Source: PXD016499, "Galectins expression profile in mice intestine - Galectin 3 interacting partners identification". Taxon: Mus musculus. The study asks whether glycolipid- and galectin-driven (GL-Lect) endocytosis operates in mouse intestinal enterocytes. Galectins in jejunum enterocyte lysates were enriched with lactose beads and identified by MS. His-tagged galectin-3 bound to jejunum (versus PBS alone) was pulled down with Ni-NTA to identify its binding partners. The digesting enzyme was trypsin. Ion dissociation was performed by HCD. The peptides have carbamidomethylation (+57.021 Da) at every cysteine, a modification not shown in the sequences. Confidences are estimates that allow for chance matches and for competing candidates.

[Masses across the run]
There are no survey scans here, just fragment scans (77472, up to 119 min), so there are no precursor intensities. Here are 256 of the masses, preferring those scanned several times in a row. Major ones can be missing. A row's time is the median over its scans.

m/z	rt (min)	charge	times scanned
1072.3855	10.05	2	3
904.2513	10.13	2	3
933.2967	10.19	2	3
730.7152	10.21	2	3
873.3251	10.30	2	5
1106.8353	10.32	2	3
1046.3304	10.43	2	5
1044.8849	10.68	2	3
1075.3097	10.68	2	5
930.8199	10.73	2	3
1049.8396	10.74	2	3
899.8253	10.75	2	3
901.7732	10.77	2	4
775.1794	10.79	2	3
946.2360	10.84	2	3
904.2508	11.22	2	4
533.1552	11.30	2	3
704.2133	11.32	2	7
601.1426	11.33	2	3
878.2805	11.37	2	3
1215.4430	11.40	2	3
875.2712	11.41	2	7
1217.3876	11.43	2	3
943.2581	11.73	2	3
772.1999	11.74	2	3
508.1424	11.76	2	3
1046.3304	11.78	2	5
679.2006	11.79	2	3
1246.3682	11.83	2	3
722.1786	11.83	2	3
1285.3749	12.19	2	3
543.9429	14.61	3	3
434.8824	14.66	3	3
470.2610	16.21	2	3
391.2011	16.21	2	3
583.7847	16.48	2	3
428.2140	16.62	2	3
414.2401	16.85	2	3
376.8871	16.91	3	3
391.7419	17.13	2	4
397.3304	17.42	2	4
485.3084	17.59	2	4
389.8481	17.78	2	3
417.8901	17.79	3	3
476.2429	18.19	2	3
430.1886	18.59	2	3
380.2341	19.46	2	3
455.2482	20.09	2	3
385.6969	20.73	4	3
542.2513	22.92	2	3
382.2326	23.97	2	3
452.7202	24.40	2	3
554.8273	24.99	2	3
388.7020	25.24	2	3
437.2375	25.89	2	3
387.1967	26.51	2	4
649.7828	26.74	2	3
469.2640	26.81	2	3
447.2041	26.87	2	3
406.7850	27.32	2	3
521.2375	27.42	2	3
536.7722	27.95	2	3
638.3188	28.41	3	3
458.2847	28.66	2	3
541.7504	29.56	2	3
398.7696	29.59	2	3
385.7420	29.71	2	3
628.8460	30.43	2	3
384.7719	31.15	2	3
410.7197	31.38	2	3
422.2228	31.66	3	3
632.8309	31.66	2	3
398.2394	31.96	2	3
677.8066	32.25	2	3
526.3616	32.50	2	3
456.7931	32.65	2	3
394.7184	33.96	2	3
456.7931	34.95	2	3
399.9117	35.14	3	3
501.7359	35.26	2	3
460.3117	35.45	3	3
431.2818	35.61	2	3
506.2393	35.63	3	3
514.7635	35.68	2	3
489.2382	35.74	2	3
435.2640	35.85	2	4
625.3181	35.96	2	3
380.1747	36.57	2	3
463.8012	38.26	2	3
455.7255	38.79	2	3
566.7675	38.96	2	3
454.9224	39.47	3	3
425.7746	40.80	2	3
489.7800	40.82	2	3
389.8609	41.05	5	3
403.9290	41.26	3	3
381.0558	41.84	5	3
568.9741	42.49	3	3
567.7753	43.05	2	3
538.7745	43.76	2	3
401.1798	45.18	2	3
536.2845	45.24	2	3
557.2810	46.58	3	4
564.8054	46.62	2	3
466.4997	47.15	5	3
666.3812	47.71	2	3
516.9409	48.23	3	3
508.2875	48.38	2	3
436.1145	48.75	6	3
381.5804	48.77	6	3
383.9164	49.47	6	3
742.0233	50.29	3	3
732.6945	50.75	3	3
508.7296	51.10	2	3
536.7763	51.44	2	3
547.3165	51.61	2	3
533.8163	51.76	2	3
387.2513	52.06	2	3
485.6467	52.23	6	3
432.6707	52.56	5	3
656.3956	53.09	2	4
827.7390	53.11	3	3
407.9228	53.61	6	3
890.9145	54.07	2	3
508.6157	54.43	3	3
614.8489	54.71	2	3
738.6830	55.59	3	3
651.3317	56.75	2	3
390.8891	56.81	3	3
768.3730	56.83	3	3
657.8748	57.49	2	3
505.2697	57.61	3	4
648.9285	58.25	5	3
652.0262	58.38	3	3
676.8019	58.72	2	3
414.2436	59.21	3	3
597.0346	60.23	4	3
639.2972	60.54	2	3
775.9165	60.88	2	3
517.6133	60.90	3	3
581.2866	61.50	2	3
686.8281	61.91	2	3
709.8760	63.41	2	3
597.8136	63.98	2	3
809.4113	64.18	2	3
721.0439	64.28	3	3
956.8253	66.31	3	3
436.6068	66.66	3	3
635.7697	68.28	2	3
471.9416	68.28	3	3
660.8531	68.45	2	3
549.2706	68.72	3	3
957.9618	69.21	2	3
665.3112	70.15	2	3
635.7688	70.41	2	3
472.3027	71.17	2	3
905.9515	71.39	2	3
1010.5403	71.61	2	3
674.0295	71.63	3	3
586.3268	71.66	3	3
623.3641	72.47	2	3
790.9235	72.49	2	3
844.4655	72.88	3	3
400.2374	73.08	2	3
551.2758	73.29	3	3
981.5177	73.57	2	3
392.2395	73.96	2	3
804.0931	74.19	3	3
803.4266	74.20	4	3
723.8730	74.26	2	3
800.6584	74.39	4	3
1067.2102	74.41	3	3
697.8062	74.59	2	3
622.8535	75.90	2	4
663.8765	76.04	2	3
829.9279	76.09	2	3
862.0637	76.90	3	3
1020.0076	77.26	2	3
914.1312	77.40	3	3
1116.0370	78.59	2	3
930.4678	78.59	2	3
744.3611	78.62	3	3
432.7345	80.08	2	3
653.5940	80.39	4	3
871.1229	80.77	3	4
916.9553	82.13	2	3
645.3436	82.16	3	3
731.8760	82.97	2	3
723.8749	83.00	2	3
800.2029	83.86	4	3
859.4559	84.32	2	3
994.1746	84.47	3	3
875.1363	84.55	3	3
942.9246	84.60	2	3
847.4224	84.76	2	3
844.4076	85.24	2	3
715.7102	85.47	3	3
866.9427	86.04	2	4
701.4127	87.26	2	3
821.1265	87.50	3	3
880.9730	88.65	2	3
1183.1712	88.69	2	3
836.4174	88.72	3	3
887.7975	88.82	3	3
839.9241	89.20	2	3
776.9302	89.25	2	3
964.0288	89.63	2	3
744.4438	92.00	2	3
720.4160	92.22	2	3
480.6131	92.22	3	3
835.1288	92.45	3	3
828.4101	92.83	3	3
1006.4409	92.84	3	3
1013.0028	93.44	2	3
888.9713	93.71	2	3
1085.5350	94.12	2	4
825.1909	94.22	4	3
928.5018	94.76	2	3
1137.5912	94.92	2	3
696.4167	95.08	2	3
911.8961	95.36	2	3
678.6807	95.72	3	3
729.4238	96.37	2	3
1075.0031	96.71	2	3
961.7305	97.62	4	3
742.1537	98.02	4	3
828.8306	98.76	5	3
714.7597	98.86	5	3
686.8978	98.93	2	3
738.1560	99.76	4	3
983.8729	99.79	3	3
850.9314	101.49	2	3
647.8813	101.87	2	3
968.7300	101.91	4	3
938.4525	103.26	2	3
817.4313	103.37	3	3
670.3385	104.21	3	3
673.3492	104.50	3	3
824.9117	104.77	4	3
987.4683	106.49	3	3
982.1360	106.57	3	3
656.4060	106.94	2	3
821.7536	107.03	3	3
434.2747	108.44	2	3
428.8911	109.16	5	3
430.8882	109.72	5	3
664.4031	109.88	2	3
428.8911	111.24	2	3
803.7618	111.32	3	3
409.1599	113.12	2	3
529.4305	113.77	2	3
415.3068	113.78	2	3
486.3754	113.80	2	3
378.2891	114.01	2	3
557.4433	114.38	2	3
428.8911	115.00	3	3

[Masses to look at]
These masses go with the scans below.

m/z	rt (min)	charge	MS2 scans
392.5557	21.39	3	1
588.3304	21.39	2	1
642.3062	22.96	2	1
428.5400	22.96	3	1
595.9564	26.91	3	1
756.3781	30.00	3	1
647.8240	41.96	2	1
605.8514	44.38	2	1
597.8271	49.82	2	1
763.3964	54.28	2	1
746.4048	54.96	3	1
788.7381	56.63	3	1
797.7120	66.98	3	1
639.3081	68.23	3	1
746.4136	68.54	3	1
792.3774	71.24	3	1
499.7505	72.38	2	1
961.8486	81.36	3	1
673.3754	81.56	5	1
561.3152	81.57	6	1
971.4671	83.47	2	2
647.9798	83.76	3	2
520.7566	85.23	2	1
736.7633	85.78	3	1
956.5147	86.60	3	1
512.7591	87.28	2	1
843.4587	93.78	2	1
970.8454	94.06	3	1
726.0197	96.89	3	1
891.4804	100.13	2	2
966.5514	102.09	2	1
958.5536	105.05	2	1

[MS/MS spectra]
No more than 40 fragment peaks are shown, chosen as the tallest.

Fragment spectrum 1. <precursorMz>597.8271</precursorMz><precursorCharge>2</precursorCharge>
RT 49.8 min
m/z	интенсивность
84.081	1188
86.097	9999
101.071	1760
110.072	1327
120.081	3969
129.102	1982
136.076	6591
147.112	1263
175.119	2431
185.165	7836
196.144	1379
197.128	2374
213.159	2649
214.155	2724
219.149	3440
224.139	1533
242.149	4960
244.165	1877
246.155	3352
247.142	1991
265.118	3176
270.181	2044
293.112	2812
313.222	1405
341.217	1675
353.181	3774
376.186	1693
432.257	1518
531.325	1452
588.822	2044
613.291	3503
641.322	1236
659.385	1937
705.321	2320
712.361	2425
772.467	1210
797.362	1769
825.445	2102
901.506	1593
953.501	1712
Candidate: QLQLVTYSSR (almost certain)
Explained peaks: 175.119 y1+, 613.291 y5+, 712.361 y6+, 825.445 y7+, 953.501 y8+, 242.149 b2+, 224.139 b2-H2O+, 353.181 b3-NH3+, 101.071 a1+, 214.155 a2+, 588.822 precursor-H2O++, 185.165 LV-CO internal, 213.159 LV internal, 265.118 TY internal, 341.217 QLV internal, 86.097 immonium L/I, 136.076 immonium Y
Further peaks fit a co-eluting peptide: YEELQVTVGR, 2+, precursor 597.31. Ions: 293.112 b2+, 432.257 y4+, 531.325 y5+, 659.385 y6+, 772.467 y7+, 901.506 y8+

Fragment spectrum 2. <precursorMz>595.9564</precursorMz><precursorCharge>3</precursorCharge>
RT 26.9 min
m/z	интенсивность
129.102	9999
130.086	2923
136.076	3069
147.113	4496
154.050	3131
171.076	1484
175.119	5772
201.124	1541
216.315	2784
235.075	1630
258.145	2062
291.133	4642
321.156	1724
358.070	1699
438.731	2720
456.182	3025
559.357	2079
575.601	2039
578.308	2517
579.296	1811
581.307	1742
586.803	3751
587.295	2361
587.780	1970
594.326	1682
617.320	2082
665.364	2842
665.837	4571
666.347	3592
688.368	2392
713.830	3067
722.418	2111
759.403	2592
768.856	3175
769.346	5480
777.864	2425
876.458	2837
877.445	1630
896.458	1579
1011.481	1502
Candidate: (+26.02)-EYHPDKNPNAGDKFK (less likely)
Explained peaks: 147.113 y1+, 594.326 y5+, 665.364 y6+, 876.458 y8+, 438.731 y8++, 617.320 y11++, 665.837 y12++, 456.182 b3+, 129.102 y1-H2O+, 130.086 y1-NH3+, 291.133 a2+, 136.076 immonium Y

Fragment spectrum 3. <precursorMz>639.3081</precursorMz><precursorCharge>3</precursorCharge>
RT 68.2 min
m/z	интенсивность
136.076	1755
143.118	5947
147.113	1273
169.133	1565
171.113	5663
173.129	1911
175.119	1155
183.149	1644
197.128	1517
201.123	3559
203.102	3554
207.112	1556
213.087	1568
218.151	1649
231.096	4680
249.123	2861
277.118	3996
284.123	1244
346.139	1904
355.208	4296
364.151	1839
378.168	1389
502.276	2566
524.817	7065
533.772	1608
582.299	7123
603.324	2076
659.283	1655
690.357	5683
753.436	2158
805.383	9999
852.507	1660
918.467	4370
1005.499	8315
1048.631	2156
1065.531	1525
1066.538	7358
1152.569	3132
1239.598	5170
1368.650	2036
Candidate: VATEFESFSLDSTFHAK (almost certain)
Explained peaks: 147.113 y1+, 218.151 y2+, 355.208 y3+, 502.276 y4+, 603.324 y5+, 690.357 y6+, 805.383 y7+, 918.467 y8+, 1005.499 y9+, 1152.569 y10+, 1239.598 y11+, 1368.650 y12+, 171.113 b2+, 201.123 y2-NH3+, 143.118 a2+, 203.102 TE-CO internal, 213.087 TE-H2O internal, 231.096 TE internal, 249.123 TF internal, 277.118 EF internal, 346.139 FES-H2O internal, 364.151 FES internal, 378.168 TEF internal

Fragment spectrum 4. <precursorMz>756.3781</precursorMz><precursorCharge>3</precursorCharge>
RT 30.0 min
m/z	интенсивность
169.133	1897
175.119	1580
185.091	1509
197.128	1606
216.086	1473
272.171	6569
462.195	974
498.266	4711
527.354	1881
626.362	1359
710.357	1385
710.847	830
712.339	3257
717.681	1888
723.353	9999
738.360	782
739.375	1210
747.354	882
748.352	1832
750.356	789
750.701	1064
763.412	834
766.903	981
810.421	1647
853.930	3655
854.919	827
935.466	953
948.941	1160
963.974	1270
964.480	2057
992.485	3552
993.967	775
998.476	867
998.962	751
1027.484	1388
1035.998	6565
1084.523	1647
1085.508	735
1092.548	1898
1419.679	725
Candidate: VPSGGYSSINNVQNSHKPEPR (almost certain)
Explained peaks: 175.119 y1+, 272.171 y2+, 498.266 y4+, 626.362 y5+, 763.412 y6+, 1092.548 y9+, 710.357 y12++, 766.903 y13++, 810.421 y14++, 853.930 y15++, 935.466 y16++, 963.974 y17++, 992.485 y18++, 1035.998 y19++, 1084.523 y20++, 723.353 y20+++, 197.128 b2+, 998.476 b19++, 1027.484 y19-NH3++, 169.133 a2+, 750.701 precursor-NH3+++, 185.091 PS internal, 462.195 PSGGY internal, 964.480 y17++ 13C

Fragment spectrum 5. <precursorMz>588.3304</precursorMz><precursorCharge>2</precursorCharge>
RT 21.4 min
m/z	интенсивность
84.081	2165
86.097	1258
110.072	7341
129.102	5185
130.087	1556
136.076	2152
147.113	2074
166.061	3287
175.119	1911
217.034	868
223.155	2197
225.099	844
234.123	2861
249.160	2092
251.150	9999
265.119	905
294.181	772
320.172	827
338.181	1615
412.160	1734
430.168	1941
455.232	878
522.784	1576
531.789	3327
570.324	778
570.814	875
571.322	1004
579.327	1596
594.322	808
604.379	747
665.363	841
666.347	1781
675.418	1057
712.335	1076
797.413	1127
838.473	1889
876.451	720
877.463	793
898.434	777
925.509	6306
Candidate: LHSYATSIRK (almost certain)
Explained peaks: 147.113 y1+, 604.379 y5+, 675.418 y6+, 838.473 y7+, 925.509 y8+, 531.789 y9++, 251.150 b2+, 338.181 b3+, 129.102 y1-H2O+, 130.087 y1-NH3+, 294.181 y5-NH3++, 522.784 y9-H2O++, 320.172 b3-H2O+, 223.155 a2+, 579.327 precursor-H2O++, 225.099 HS internal, 84.081 immonium K-NH3, 86.097 immonium L/I, 110.072 immonium H, 136.076 immonium Y
Further peaks fit a co-eluting peptide: EYHPDKNPNAGDKFK, 3+, precursor 587.28. Ions: 430.168 b3+, 594.322 y5+, 665.363 y6+, 876.451 y8+

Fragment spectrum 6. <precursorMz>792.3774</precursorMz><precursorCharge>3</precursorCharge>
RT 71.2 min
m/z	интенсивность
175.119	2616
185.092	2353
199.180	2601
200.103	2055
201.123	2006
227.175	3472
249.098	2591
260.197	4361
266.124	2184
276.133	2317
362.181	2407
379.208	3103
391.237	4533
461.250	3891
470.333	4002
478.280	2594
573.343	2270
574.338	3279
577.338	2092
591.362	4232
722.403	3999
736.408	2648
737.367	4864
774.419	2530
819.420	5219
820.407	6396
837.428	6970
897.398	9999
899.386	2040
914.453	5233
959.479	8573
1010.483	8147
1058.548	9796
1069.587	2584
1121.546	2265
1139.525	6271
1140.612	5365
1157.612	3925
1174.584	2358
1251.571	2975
Candidate: QHLVLMDPSSQELCCSVMLK (almost certain)
Explained peaks: 260.197 y2+, 391.237 y3+, 577.338 y5+, 737.367 y6+, 897.398 y7+, 1010.483 y8+, 1139.525 y9+, 266.124 b2+, 379.208 b3+, 478.280 b4+, 591.362 b5+, 722.403 b6+, 837.428 b7+, 249.098 b2-NH3+, 362.181 b3-NH3+, 461.250 b4-NH3+, 574.338 b5-NH3+, 819.420 b7-H2O+, 820.407 b7-NH3+, 185.092 PS internal

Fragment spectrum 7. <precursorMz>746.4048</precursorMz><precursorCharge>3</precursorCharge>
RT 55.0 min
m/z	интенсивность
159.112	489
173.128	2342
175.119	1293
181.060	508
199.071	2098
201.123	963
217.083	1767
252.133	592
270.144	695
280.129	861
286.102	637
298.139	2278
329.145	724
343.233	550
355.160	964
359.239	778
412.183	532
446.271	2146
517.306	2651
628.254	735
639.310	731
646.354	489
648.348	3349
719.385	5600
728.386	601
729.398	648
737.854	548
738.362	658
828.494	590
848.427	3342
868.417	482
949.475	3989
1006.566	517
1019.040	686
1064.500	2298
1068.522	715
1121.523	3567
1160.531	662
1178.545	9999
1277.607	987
Candidate: SLPQREDLEVELVEEKPVK (about even)
Explained peaks: 343.233 y3+, 828.494 y7+, 1019.040 y17++, 201.123 b2+, 1068.522 b9+, 173.128 a2+
Further peaks fit a co-eluting peptide: ESVGGDTEAMASALR, 2+, precursor 747.35. Ions: 175.119 y1+, 217.083 b2+, 359.239 y3+, 446.271 y4+, 517.306 y5+, 648.348 y6+, 719.385 y7+, 848.427 y8+, 949.475 y9+, 1064.500 y10+, 1121.523 y11+, 1178.545 y12+, 1277.607 y13+

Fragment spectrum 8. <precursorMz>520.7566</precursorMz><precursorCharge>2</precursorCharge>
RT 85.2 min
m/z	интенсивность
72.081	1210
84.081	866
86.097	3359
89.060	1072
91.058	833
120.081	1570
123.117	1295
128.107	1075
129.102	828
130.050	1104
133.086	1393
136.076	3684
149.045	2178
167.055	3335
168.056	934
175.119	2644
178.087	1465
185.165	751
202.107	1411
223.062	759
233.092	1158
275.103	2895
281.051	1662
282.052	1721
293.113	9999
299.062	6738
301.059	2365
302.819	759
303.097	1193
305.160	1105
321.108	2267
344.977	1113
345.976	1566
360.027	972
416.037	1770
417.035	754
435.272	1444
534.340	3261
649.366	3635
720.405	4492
Candidate: (+42.01)-DYADVLFR (more likely than not)
Explained peaks: 175.119 y1+, 435.272 y3+, 534.340 y4+, 649.366 y5+, 720.405 y6+, 321.108 b2+, 305.160 y2-NH3+, 303.097 b2-H2O+, 130.050 a1+, 293.113 a2+, 72.081 immonium V, 86.097 immonium L/I, 120.081 immonium F, 136.076 immonium Y

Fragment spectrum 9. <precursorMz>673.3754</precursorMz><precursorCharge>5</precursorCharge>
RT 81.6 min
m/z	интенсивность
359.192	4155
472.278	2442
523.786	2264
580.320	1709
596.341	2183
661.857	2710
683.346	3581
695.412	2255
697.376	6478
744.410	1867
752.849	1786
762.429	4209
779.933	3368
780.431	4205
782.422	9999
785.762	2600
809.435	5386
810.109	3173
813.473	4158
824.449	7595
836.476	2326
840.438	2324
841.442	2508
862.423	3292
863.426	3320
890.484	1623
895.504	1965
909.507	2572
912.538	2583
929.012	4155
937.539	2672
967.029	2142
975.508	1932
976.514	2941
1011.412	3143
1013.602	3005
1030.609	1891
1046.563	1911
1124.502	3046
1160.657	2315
Candidate: KPLQEVEIAAITHGALQGLAYLHFHSLIHR (almost certain)
Explained peaks: 762.429 y6+, 909.507 y7+, 1046.563 y8+, 523.786 y8++, 580.320 y9++, 661.857 y10++, 697.376 y11++, 782.422 y13++, 967.029 y17++, 785.762 y21+++, 809.435 y22+++, 596.341 b5+, 695.412 b6+, 824.449 b7+, 937.539 b8+, 744.410 b14++, 779.933 b15++, 836.476 b16++, 929.012 b18++, 780.431 b15++ 13C
Further peaks fit a co-eluting peptide: VSFTVEVLLPDK, 2+, precursor 673.88. Ions: 359.192 y3+, 472.278 y4+, 813.473 y7+, 912.538 y8+, 1160.657 y10+

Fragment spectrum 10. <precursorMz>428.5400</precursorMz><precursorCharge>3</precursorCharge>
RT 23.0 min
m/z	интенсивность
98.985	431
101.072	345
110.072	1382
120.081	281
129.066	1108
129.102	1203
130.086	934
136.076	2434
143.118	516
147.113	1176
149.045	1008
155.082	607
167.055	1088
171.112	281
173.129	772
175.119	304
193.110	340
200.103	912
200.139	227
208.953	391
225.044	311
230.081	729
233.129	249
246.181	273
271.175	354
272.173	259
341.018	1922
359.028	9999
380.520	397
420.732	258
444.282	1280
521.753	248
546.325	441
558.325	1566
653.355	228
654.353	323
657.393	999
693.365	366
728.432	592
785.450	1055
Candidate: SGPYCSESIRK (about even)
Explained peaks: 147.113 y1+, 521.753 y8++, 380.520 y9+++, 129.102 y1-H2O+, 130.086 y1-NH3+, 200.139 y3-NH3++, 136.076 immonium Y

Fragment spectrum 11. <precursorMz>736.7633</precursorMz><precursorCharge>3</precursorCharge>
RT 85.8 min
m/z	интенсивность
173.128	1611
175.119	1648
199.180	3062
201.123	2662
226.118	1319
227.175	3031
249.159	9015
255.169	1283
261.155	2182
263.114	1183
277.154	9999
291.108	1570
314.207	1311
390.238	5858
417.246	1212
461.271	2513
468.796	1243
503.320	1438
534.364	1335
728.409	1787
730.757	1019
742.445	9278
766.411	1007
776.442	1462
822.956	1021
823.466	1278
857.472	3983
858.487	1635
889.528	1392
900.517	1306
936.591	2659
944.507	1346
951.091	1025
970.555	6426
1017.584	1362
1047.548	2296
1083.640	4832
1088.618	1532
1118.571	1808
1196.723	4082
Candidate: none found

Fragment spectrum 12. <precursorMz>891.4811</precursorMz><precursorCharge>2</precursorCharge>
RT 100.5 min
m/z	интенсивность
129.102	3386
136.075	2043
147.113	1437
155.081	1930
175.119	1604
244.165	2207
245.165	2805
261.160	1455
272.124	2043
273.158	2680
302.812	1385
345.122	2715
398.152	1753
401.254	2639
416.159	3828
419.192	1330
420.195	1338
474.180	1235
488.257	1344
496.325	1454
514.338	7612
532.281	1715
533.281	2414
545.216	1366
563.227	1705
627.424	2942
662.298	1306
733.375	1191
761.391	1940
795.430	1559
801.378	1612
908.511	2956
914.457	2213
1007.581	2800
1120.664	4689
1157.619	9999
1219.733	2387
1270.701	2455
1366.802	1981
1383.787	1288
Candidate: (+26.02)-GM(+15.99)GGAFVLVLYDEIKK (highly likely)
Explained peaks: 147.113 y1+, 795.430 y6+, 908.511 y7+, 1007.581 y8+, 1120.664 y9+, 1219.733 y10+, 1366.802 y11+, 345.122 b4+, 416.159 b5+, 563.227 b6+, 662.298 b7+, 129.102 y1-H2O+, 398.152 b5-H2O+, 545.216 b6-H2O+, 136.075 immonium Y

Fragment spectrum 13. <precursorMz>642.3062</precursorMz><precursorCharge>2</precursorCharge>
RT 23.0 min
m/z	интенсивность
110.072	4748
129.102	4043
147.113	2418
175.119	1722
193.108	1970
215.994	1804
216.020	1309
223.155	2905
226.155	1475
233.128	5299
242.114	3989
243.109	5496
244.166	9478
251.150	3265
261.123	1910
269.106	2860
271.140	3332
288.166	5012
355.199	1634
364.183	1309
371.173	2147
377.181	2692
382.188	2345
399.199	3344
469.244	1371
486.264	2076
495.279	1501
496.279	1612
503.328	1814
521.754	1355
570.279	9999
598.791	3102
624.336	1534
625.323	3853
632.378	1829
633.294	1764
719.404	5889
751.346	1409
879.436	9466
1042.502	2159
Candidate: SGPYCSESIRK (almost certain)
Explained peaks: 147.113 y1+, 503.328 y4+, 632.378 y5+, 719.404 y6+, 879.436 y7+, 1042.502 y8+, 521.754 y8++, 570.279 y9++, 598.791 y10++, 242.114 b3+, 129.102 y1-H2O+, 486.264 ESIR internal

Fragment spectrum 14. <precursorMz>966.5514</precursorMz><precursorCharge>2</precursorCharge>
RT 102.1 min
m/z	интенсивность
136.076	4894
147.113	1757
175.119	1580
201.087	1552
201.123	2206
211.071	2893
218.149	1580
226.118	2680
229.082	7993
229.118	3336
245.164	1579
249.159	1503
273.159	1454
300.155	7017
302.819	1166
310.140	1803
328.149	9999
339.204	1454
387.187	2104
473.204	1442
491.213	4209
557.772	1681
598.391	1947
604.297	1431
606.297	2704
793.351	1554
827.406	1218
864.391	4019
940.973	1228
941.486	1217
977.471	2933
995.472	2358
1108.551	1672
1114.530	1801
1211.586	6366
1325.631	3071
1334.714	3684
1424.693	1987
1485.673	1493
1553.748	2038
Candidate: no reliable match

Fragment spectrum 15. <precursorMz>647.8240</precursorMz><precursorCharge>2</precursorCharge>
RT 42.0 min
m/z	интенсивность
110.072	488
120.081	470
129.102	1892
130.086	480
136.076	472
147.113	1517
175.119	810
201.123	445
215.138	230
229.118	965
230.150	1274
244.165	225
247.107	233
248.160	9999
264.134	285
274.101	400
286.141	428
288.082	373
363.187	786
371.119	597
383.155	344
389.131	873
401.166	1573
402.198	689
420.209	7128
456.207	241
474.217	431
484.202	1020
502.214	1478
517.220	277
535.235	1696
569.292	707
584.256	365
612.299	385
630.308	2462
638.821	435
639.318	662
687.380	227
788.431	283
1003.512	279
Candidate: QYSQTGDLGGLR (highly likely)
Explained peaks: 175.119 y1+, 687.380 y7+, 788.431 y8+, 1003.512 y10+, 264.134 a2+, 638.821 precursor-H2O++, 639.318 precursor-NH3++, 136.076 immonium Y

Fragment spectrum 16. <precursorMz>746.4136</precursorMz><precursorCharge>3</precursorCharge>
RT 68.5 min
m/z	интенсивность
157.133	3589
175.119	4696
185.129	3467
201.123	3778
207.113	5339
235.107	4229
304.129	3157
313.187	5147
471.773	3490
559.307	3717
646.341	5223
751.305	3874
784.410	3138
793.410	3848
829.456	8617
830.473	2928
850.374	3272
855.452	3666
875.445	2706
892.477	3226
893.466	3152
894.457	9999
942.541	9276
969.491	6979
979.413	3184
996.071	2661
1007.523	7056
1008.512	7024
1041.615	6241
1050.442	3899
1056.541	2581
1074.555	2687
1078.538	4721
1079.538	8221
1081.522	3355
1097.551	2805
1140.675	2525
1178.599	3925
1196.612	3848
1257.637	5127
Candidate: YRPLVAELVVQNACGHLGLK (highly likely)
Explained peaks: 784.410 y7+, 855.452 y8+, 969.491 y9+, 1097.551 y10+, 1196.612 y11+, 829.456 b7+, 942.541 b8+, 471.773 b8++, 1041.615 b9+, 1140.675 b10+

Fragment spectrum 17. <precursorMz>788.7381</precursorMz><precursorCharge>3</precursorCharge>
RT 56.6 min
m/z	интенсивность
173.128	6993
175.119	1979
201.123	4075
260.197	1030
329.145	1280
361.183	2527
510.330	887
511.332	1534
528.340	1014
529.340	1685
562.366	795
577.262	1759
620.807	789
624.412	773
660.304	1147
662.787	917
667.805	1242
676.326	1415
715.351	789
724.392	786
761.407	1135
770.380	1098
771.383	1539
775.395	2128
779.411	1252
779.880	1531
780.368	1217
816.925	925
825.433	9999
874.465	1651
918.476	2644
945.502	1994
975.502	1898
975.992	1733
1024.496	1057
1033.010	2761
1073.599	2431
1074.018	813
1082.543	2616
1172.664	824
Candidate: SIVDNWPENHVKAVVVTDGER (almost certain)
Explained peaks: 175.119 y1+, 361.183 y3+, 577.262 y5+, 676.326 y6+, 775.395 y7+, 874.465 y8+, 945.502 y9+, 1073.599 y10+, 1172.664 y11+, 825.433 y15++, 918.476 y16++, 975.502 y17++, 1033.010 y18++, 1082.543 y19++, 201.123 b2+, 715.351 b6+, 816.925 y15-NH3++, 1024.496 y18-NH3++, 1074.018 y19-NH3++, 173.128 a2+, 329.145 VDN internal

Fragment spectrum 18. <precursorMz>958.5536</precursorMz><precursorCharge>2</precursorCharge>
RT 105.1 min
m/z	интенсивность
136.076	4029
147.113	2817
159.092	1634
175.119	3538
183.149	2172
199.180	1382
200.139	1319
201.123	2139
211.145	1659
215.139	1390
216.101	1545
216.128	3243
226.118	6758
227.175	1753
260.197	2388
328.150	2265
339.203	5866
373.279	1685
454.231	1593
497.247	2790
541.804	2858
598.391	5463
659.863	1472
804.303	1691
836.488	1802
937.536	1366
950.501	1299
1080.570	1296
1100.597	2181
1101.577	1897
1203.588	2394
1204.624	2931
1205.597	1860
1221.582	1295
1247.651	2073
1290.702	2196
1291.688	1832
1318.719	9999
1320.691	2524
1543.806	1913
Candidate: (+26.02)-RAGADIIITYFAPQLLK (about even)
Explained peaks: 147.113 y1+, 260.197 y2+, 373.279 y3+, 598.391 y5+, 497.247 b5+, 836.488 b8+, 937.536 b9+, 1100.597 b10+, 1318.719 b12+, 659.863 b12++, 1543.806 b14+, 541.804 b10-H2O++, 339.203 PQL internal, 136.076 immonium Y

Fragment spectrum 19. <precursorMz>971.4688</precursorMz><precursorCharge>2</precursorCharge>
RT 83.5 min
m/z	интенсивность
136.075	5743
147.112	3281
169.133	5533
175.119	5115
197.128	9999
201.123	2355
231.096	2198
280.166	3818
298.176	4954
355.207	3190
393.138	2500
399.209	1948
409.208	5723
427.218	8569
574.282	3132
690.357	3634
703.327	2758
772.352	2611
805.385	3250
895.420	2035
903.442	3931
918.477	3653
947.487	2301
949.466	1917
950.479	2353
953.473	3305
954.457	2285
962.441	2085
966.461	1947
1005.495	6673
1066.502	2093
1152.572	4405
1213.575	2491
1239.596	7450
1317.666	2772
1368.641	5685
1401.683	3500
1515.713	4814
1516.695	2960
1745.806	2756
Compared with scan 3, the neutral mass is about 26.02 Da heavier. The peaks in common include scan 3's y3+, y6+, y7+, y8+, y9+, y10+, y11+ and y12+. Moved by the same mass: scan 3's b2+ to 197.128.
Candidate: (+26.02)-VATEFESFSLDSTFHAK (highly likely)
Explained peaks: 147.112 y1+, 355.207 y3+, 690.357 y6+, 805.385 y7+, 918.477 y8+, 1005.495 y9+, 1152.572 y10+, 1239.596 y11+, 1368.641 y12+, 1515.713 y13+, 1745.806 y15+, 197.128 b2+, 298.176 b3+, 427.218 b4+, 574.282 b5+, 703.327 b6+, 201.123 y2-NH3+, 280.166 b3-H2O+, 409.208 b4-H2O+, 772.352 b7-H2O+, 169.133 a2+, 231.096 TE internal

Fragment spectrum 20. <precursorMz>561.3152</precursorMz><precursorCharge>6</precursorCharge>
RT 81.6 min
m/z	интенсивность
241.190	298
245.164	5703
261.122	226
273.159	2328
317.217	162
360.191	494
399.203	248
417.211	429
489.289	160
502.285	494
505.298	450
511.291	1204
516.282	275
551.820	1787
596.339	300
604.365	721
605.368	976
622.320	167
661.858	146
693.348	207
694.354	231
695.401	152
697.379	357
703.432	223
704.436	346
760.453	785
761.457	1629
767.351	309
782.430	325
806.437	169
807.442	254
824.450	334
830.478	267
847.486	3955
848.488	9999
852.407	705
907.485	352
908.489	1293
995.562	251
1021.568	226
The same neutral mass as scan 9, at another charge and at about the same time. The peaks in common include scan 9's b5+, b6+, b7+, y10++, y11++ and y13++.
Candidate: KPLQEVEIAAITHGALQGLAYLHFHSLIHR (about even)
Explained peaks: 661.858 y10++, 697.379 y11++, 782.430 y13++, 596.339 b5+, 695.401 b6+, 824.450 b7+, 806.437 b7-H2O+

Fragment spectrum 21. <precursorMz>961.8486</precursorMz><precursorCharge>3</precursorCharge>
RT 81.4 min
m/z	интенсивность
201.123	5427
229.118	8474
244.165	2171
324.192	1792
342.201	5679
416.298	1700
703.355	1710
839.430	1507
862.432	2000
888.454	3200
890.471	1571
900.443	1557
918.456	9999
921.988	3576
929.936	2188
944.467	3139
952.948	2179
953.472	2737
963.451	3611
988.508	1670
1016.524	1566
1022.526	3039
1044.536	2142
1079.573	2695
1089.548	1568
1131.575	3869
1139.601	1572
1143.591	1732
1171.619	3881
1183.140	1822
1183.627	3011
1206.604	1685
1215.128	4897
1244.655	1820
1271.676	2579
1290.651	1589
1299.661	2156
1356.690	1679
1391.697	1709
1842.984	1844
Candidate: EVILSGGAINSPQLLM(+15.99)LSGVGNADDLRK (highly likely)
Explained peaks: 416.298 y3+, 888.454 y8+, 1044.536 y10+, 1131.575 y11+, 1244.655 y12+, 1391.697 y13+, 1842.984 y17+, 921.988 y17++, 1022.526 y19++, 1171.619 y23++, 1215.128 y24++, 1271.676 y25++, 229.118 b2+, 342.201 b3+, 1206.604 y24-NH3++, 324.192 b3-H2O+, 201.123 a2+

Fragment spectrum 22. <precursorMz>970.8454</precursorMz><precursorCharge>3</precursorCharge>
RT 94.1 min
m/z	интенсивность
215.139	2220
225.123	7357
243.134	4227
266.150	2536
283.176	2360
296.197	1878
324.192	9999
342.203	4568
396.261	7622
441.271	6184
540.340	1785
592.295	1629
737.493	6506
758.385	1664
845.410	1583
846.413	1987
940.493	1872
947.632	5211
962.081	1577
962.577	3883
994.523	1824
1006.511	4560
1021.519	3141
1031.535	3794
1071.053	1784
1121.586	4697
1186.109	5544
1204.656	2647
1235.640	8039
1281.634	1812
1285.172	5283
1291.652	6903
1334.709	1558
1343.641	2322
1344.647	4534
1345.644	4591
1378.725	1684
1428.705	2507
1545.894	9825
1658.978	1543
Candidate: (+42.01)-ISVVVETVYTHVLHPYPTQITQSEK (less likely)
Explained peaks: 592.295 y5+, 1031.535 y9+, 1291.652 y11+, 1428.705 y12+, 1021.519 y17++, 1071.053 y18++, 1121.586 y19++, 1186.109 y20++, 1235.640 y21++, 1285.172 y22++, 1334.709 y23++, 243.134 b2+, 342.203 b3+, 441.271 b4+, 540.340 b5+, 940.493 b16++, 225.123 b2-H2O+, 324.192 b3-H2O+, 215.139 a2+

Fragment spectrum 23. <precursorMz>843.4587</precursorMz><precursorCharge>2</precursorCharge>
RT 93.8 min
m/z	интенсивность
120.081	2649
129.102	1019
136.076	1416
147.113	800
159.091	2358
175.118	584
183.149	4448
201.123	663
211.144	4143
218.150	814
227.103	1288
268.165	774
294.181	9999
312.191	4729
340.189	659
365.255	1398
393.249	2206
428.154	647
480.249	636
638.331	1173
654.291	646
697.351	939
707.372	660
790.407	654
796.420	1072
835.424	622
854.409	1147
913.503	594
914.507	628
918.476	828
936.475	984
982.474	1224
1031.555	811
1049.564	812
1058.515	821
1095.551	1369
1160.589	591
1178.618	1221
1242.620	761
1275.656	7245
Candidate: (+26.02)-ALTVPELTQQVFDAK (highly likely)
Explained peaks: 147.113 y1+, 218.150 y2+, 480.249 y4+, 707.372 y6+, 835.424 y7+, 936.475 y8+, 1049.564 y9+, 1275.656 y11+, 638.331 y11++, 211.144 b2+, 312.191 b3+, 129.102 y1-H2O+, 201.123 y2-NH3+, 1031.555 y9-H2O+, 1160.589 y10-H2O+, 294.181 b3-H2O+, 393.249 b4-H2O+, 183.149 a2+, 227.103 PE internal, 340.189 PEL internal, 697.351 PELTQQ internal, 120.081 immonium F

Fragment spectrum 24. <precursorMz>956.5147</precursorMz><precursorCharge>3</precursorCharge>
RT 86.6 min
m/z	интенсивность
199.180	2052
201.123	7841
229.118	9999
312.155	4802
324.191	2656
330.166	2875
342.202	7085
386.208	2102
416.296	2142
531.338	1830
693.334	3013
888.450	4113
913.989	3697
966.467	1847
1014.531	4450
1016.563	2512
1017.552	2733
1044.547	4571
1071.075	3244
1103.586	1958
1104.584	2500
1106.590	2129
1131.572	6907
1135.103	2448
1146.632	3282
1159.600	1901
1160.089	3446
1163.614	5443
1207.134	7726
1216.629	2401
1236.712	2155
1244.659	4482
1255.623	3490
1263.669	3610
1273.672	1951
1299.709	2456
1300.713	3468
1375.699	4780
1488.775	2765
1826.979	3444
Compared with scan 21, the neutral mass is about 16.00 Da lighter. The peaks in common include scan 21's b2+, b3+, y3+, y8+, y10+, y11+ and y12+. Shifted by that mass, divided by the ion's charge: scan 21's y13+ to 1375.699, y17+ to 1826.979, y17++ to 913.989, y19++ to 1014.531, y23++ to 1163.614.
Candidate: EVILSGGAINSPQLLMLSGVGNADDLRK (almost certain)
Explained peaks: 416.296 y3+, 888.450 y8+, 1044.547 y10+, 1131.572 y11+, 1244.659 y12+, 1375.699 y13+, 1488.775 y14+, 1826.979 y17+, 913.989 y17++, 1014.531 y19++, 1071.075 y20++, 1106.590 y21++, 1135.103 y22++, 1163.614 y23++, 1207.134 y24++, 1263.669 y25++, 229.118 b2+, 342.202 b3+, 324.191 b3-H2O+, 201.123 a2+

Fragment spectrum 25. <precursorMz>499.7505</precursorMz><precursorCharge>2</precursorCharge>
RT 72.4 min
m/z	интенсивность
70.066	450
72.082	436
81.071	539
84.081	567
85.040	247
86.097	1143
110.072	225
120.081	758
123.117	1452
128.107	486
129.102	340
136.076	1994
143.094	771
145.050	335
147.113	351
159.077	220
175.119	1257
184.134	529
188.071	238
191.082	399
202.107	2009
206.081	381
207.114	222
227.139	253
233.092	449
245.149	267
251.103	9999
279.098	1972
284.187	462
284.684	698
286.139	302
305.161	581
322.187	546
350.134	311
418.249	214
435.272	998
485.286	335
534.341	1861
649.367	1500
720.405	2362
Candidate: DYADVLFR (almost certain)
Explained peaks: 175.119 y1+, 322.187 y2+, 435.272 y3+, 534.341 y4+, 649.367 y5+, 720.405 y6+, 279.098 b2+, 350.134 b3+, 305.161 y2-NH3+, 418.249 y3-NH3+, 251.103 a2+, 286.139 ADV internal, 72.082 immonium V, 86.097 immonium L/I, 120.081 immonium F, 136.076 immonium Y

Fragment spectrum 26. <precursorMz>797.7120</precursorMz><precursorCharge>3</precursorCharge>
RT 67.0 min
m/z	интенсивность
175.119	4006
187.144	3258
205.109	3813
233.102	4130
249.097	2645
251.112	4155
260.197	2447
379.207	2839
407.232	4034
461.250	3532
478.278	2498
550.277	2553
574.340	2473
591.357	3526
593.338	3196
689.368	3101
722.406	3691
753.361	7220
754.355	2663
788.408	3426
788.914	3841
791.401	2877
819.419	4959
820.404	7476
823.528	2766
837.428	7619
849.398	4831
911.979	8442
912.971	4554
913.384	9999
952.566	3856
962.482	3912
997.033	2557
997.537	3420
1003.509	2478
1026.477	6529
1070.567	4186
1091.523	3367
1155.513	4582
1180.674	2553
Relative to scan 6, this peptide measures about 16.00 Da heavier. The peaks in common include that scan's b3+, b4+, b5+, b6+, b7+ and y2+. Shifted by that mass: scan 6's y3+ to 407.232, y5+ to 593.338, y6+ to 753.361, y7+ to 913.384, y8+ to 1026.477.
Candidate: QHLVLMDPSSQELCCSVM(+15.99)LK (almost certain)
Explained peaks: 260.197 y2+, 407.232 y3+, 593.338 y5+, 753.361 y6+, 913.384 y7+, 1026.477 y8+, 1155.513 y9+, 379.207 b3+, 478.278 b4+, 591.357 b5+, 722.406 b6+, 837.428 b7+, 689.368 y6-CH4SO+, 849.398 y7-CH4SO+, 962.482 y8-CH4SO+, 249.097 b2-NH3+, 461.250 b4-NH3+, 574.340 b5-NH3+, 819.419 b7-H2O+, 820.404 b7-NH3+, 1003.509 b9-H2O+, 1091.523 b10-NH3+

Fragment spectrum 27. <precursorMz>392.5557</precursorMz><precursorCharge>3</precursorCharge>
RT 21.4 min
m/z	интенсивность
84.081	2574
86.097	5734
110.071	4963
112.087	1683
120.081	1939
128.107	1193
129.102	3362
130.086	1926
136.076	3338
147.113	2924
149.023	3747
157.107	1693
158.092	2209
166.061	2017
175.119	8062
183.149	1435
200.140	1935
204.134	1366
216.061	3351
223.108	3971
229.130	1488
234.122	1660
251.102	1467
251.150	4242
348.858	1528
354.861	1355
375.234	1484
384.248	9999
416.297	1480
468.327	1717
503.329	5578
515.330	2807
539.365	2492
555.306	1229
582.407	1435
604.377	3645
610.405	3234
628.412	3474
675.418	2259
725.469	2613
Same neutral mass as scan 5, at another charge and at about the same time. Recurring here: scan 5's b2+, y1+, y5+ and y6+.
Candidate: LHSYATSIRK (almost certain)
Explained peaks: 147.113 y1+, 416.297 y3+, 503.329 y4+, 604.377 y5+, 675.418 y6+, 354.861 y9+++, 251.150 b2+, 129.102 y1-H2O+, 130.086 y1-NH3+, 200.140 y3-NH3++, 84.081 immonium K-NH3, 86.097 immonium L/I, 110.071 immonium H, 112.087 immonium R-NH3, 136.076 immonium Y

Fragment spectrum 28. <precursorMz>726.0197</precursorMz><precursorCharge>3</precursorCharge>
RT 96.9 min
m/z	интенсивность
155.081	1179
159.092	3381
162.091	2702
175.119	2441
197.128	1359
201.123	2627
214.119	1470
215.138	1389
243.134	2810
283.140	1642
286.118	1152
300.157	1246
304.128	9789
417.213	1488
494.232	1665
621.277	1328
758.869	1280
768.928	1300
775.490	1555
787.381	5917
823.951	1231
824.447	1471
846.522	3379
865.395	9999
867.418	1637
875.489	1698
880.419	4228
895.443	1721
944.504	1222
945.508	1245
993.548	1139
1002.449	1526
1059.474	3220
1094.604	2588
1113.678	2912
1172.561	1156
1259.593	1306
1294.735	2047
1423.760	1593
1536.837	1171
Candidate: (+42.01)-FNIWGGSLSLGHPFGATGCR (more likely than not)
Explained peaks: 175.119 y1+, 621.277 y6+, 865.395 y8+, 1002.449 y9+, 1059.474 y10+, 1172.561 y11+, 1259.593 y12+, 758.869 y15++, 787.381 y16++, 880.419 y17++, 304.128 b2+, 417.213 b3+, 286.118 b2-H2O+, 162.091 a1+, 201.123 SL internal, 159.092 immonium W

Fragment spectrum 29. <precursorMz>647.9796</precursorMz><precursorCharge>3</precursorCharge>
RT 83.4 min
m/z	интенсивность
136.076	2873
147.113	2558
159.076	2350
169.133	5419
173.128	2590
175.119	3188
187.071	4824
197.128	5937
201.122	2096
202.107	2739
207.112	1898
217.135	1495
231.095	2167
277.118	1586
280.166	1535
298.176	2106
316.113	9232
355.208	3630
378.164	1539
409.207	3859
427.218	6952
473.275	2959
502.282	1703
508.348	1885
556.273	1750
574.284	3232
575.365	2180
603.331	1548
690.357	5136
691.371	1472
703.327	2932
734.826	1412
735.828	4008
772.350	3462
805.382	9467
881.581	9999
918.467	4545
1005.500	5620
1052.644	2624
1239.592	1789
Same neutral mass as scan 19, in a different charge state and at about the same time. The peaks in common include scan 19's b6+, y1+, y3+, y6+, y7+, y8+, y9+ and y11+.
Candidate: (+26.02)-VATEFESFSLDSTFHAK (highly likely)
Explained peaks: 147.113 y1+, 355.208 y3+, 690.357 y6+, 805.382 y7+, 918.467 y8+, 1005.500 y9+, 1239.592 y11+, 197.128 b2+, 298.176 b3+, 427.218 b4+, 574.284 b5+, 703.327 b6+, 201.122 y2-NH3+, 280.166 b3-H2O+, 409.207 b4-H2O+, 556.273 b5-H2O+, 772.350 b7-H2O+, 169.133 a2+, 231.095 TE internal, 277.118 EF internal, 378.164 TEF internal

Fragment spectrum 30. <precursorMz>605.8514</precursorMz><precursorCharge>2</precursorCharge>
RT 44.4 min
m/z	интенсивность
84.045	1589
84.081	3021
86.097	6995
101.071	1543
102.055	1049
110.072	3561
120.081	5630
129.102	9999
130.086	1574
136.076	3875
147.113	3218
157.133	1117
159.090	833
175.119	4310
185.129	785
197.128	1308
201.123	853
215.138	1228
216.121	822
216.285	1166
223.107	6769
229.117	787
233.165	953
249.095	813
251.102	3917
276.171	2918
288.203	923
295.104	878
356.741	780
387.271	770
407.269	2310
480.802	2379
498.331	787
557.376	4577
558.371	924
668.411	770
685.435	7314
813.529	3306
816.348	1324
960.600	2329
Candidate: SYFKQGLVIR (almost certain)
Explained peaks: 175.119 y1+, 288.203 y2+, 387.271 y3+, 557.376 y5+, 685.435 y6+, 813.529 y7+, 407.269 y7++, 960.600 y8+, 480.802 y8++, 251.102 b2+, 668.411 y6-NH3+, 223.107 a2+, 276.171 FK internal, 84.045 immonium Q-NH3, 84.081 immonium K-NH3, 86.097 immonium L/I, 101.071 immonium Q, 120.081 immonium F, 136.076 immonium Y

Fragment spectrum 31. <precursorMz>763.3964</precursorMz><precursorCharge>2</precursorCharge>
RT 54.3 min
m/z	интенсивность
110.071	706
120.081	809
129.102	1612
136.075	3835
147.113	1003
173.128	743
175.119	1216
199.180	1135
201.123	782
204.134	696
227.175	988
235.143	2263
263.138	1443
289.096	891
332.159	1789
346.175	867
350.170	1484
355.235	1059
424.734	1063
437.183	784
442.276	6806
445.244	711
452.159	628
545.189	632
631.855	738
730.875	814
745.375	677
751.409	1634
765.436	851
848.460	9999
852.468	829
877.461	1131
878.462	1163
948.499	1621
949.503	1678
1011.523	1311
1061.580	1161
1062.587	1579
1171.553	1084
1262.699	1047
Candidate: LLQCYPPPDPAVR (almost certain)
Explained peaks: 175.119 y1+, 442.276 y4+, 751.409 y7+, 848.460 y8+, 424.734 y8++, 1011.523 y9+, 1171.553 y10+, 227.175 b2+, 355.235 b3+, 199.180 a2+, 289.096 QC internal, 452.159 QCY internal, 136.075 immonium Y
Further peaks fit a co-eluting peptide: VYSILASTLKDEGK, 2+, precursor 762.42. Ions: 147.113 y1+, 204.134 y2+, 263.138 b2+, 350.170 b3+, 877.461 y8+, 948.499 y9+, 1061.580 y10+

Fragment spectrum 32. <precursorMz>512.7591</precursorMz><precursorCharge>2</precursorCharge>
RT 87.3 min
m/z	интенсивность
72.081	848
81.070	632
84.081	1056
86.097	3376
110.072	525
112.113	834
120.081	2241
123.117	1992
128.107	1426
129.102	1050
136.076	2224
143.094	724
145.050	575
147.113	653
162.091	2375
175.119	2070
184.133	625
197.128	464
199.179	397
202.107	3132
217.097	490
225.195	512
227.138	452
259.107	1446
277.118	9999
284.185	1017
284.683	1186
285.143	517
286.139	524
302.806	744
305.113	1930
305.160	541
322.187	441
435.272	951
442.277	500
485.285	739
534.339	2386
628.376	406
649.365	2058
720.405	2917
Compared with scan 25, this peptide measures about 26.02 Da heavier. Recurring here: scan 25's y1+, y2+, y3+, y4+, y5+ and y6+. Shifted by that mass: that scan's b2+ to 305.113.
Candidate: (+26.02)-DYADVLFR (highly likely)
Explained peaks: 175.119 y1+, 322.187 y2+, 435.272 y3+, 534.339 y4+, 649.365 y5+, 720.405 y6+, 305.113 b2+, 305.160 y2-NH3+, 277.118 a2+, 286.139 ADV internal, 72.081 immonium V, 86.097 immonium L/I, 120.081 immonium F, 136.076 immonium Y

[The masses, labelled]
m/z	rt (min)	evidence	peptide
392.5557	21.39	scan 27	LHSYATSIRK
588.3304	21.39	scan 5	LHSYATSIRK
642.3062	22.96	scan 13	SGPYCSESIRK
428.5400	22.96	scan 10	SGPYCSESIRK (uncertain)
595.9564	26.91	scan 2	(+26.02)-EYHPDKNPNAGDKFK (only a guess)
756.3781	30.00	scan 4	VPSGGYSSINNVQNSHKPEPR
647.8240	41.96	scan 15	QYSQTGDLGGLR
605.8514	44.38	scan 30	SYFKQGLVIR
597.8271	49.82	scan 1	QLQLVTYSSR
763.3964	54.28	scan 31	LLQCYPPPDPAVR
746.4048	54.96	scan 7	SLPQREDLEVELVEEKPVK (uncertain)
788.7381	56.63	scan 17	SIVDNWPENHVKAVVVTDGER
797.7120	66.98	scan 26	QHLVLMDPSSQELCCSVM(+15.99)LK
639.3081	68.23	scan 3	VATEFESFSLDSTFHAK
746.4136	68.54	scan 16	YRPLVAELVVQNACGHLGLK
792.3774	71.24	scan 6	QHLVLMDPSSQELCCSVMLK
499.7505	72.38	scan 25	DYADVLFR
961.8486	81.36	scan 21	EVILSGGAINSPQLLM(+15.99)LSGVGNADDLRK
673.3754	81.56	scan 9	KPLQEVEIAAITHGALQGLAYLHFHSLIHR
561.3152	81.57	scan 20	KPLQEVEIAAITHGALQGLAYLHFHSLIHR (uncertain)
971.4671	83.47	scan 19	(+26.02)-VATEFESFSLDSTFHAK
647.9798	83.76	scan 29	(+26.02)-VATEFESFSLDSTFHAK
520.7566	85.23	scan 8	(+42.01)-DYADVLFR (uncertain)
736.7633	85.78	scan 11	unknown
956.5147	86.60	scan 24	EVILSGGAINSPQLLMLSGVGNADDLRK
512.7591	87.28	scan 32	(+26.02)-DYADVLFR
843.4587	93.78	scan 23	(+26.02)-ALTVPELTQQVFDAK
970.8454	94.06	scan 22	(+42.01)-ISVVVETVYTHVLHPYPTQITQSEK (only a guess)
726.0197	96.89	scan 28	(+42.01)-FNIWGGSLSLGHPFGATGCR (uncertain)
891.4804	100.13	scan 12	(+26.02)-GM(+15.99)GGAFVLVLYDEIKK
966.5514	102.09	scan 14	unknown
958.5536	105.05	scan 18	(+26.02)-RAGADIIITYFAPQLLK (uncertain)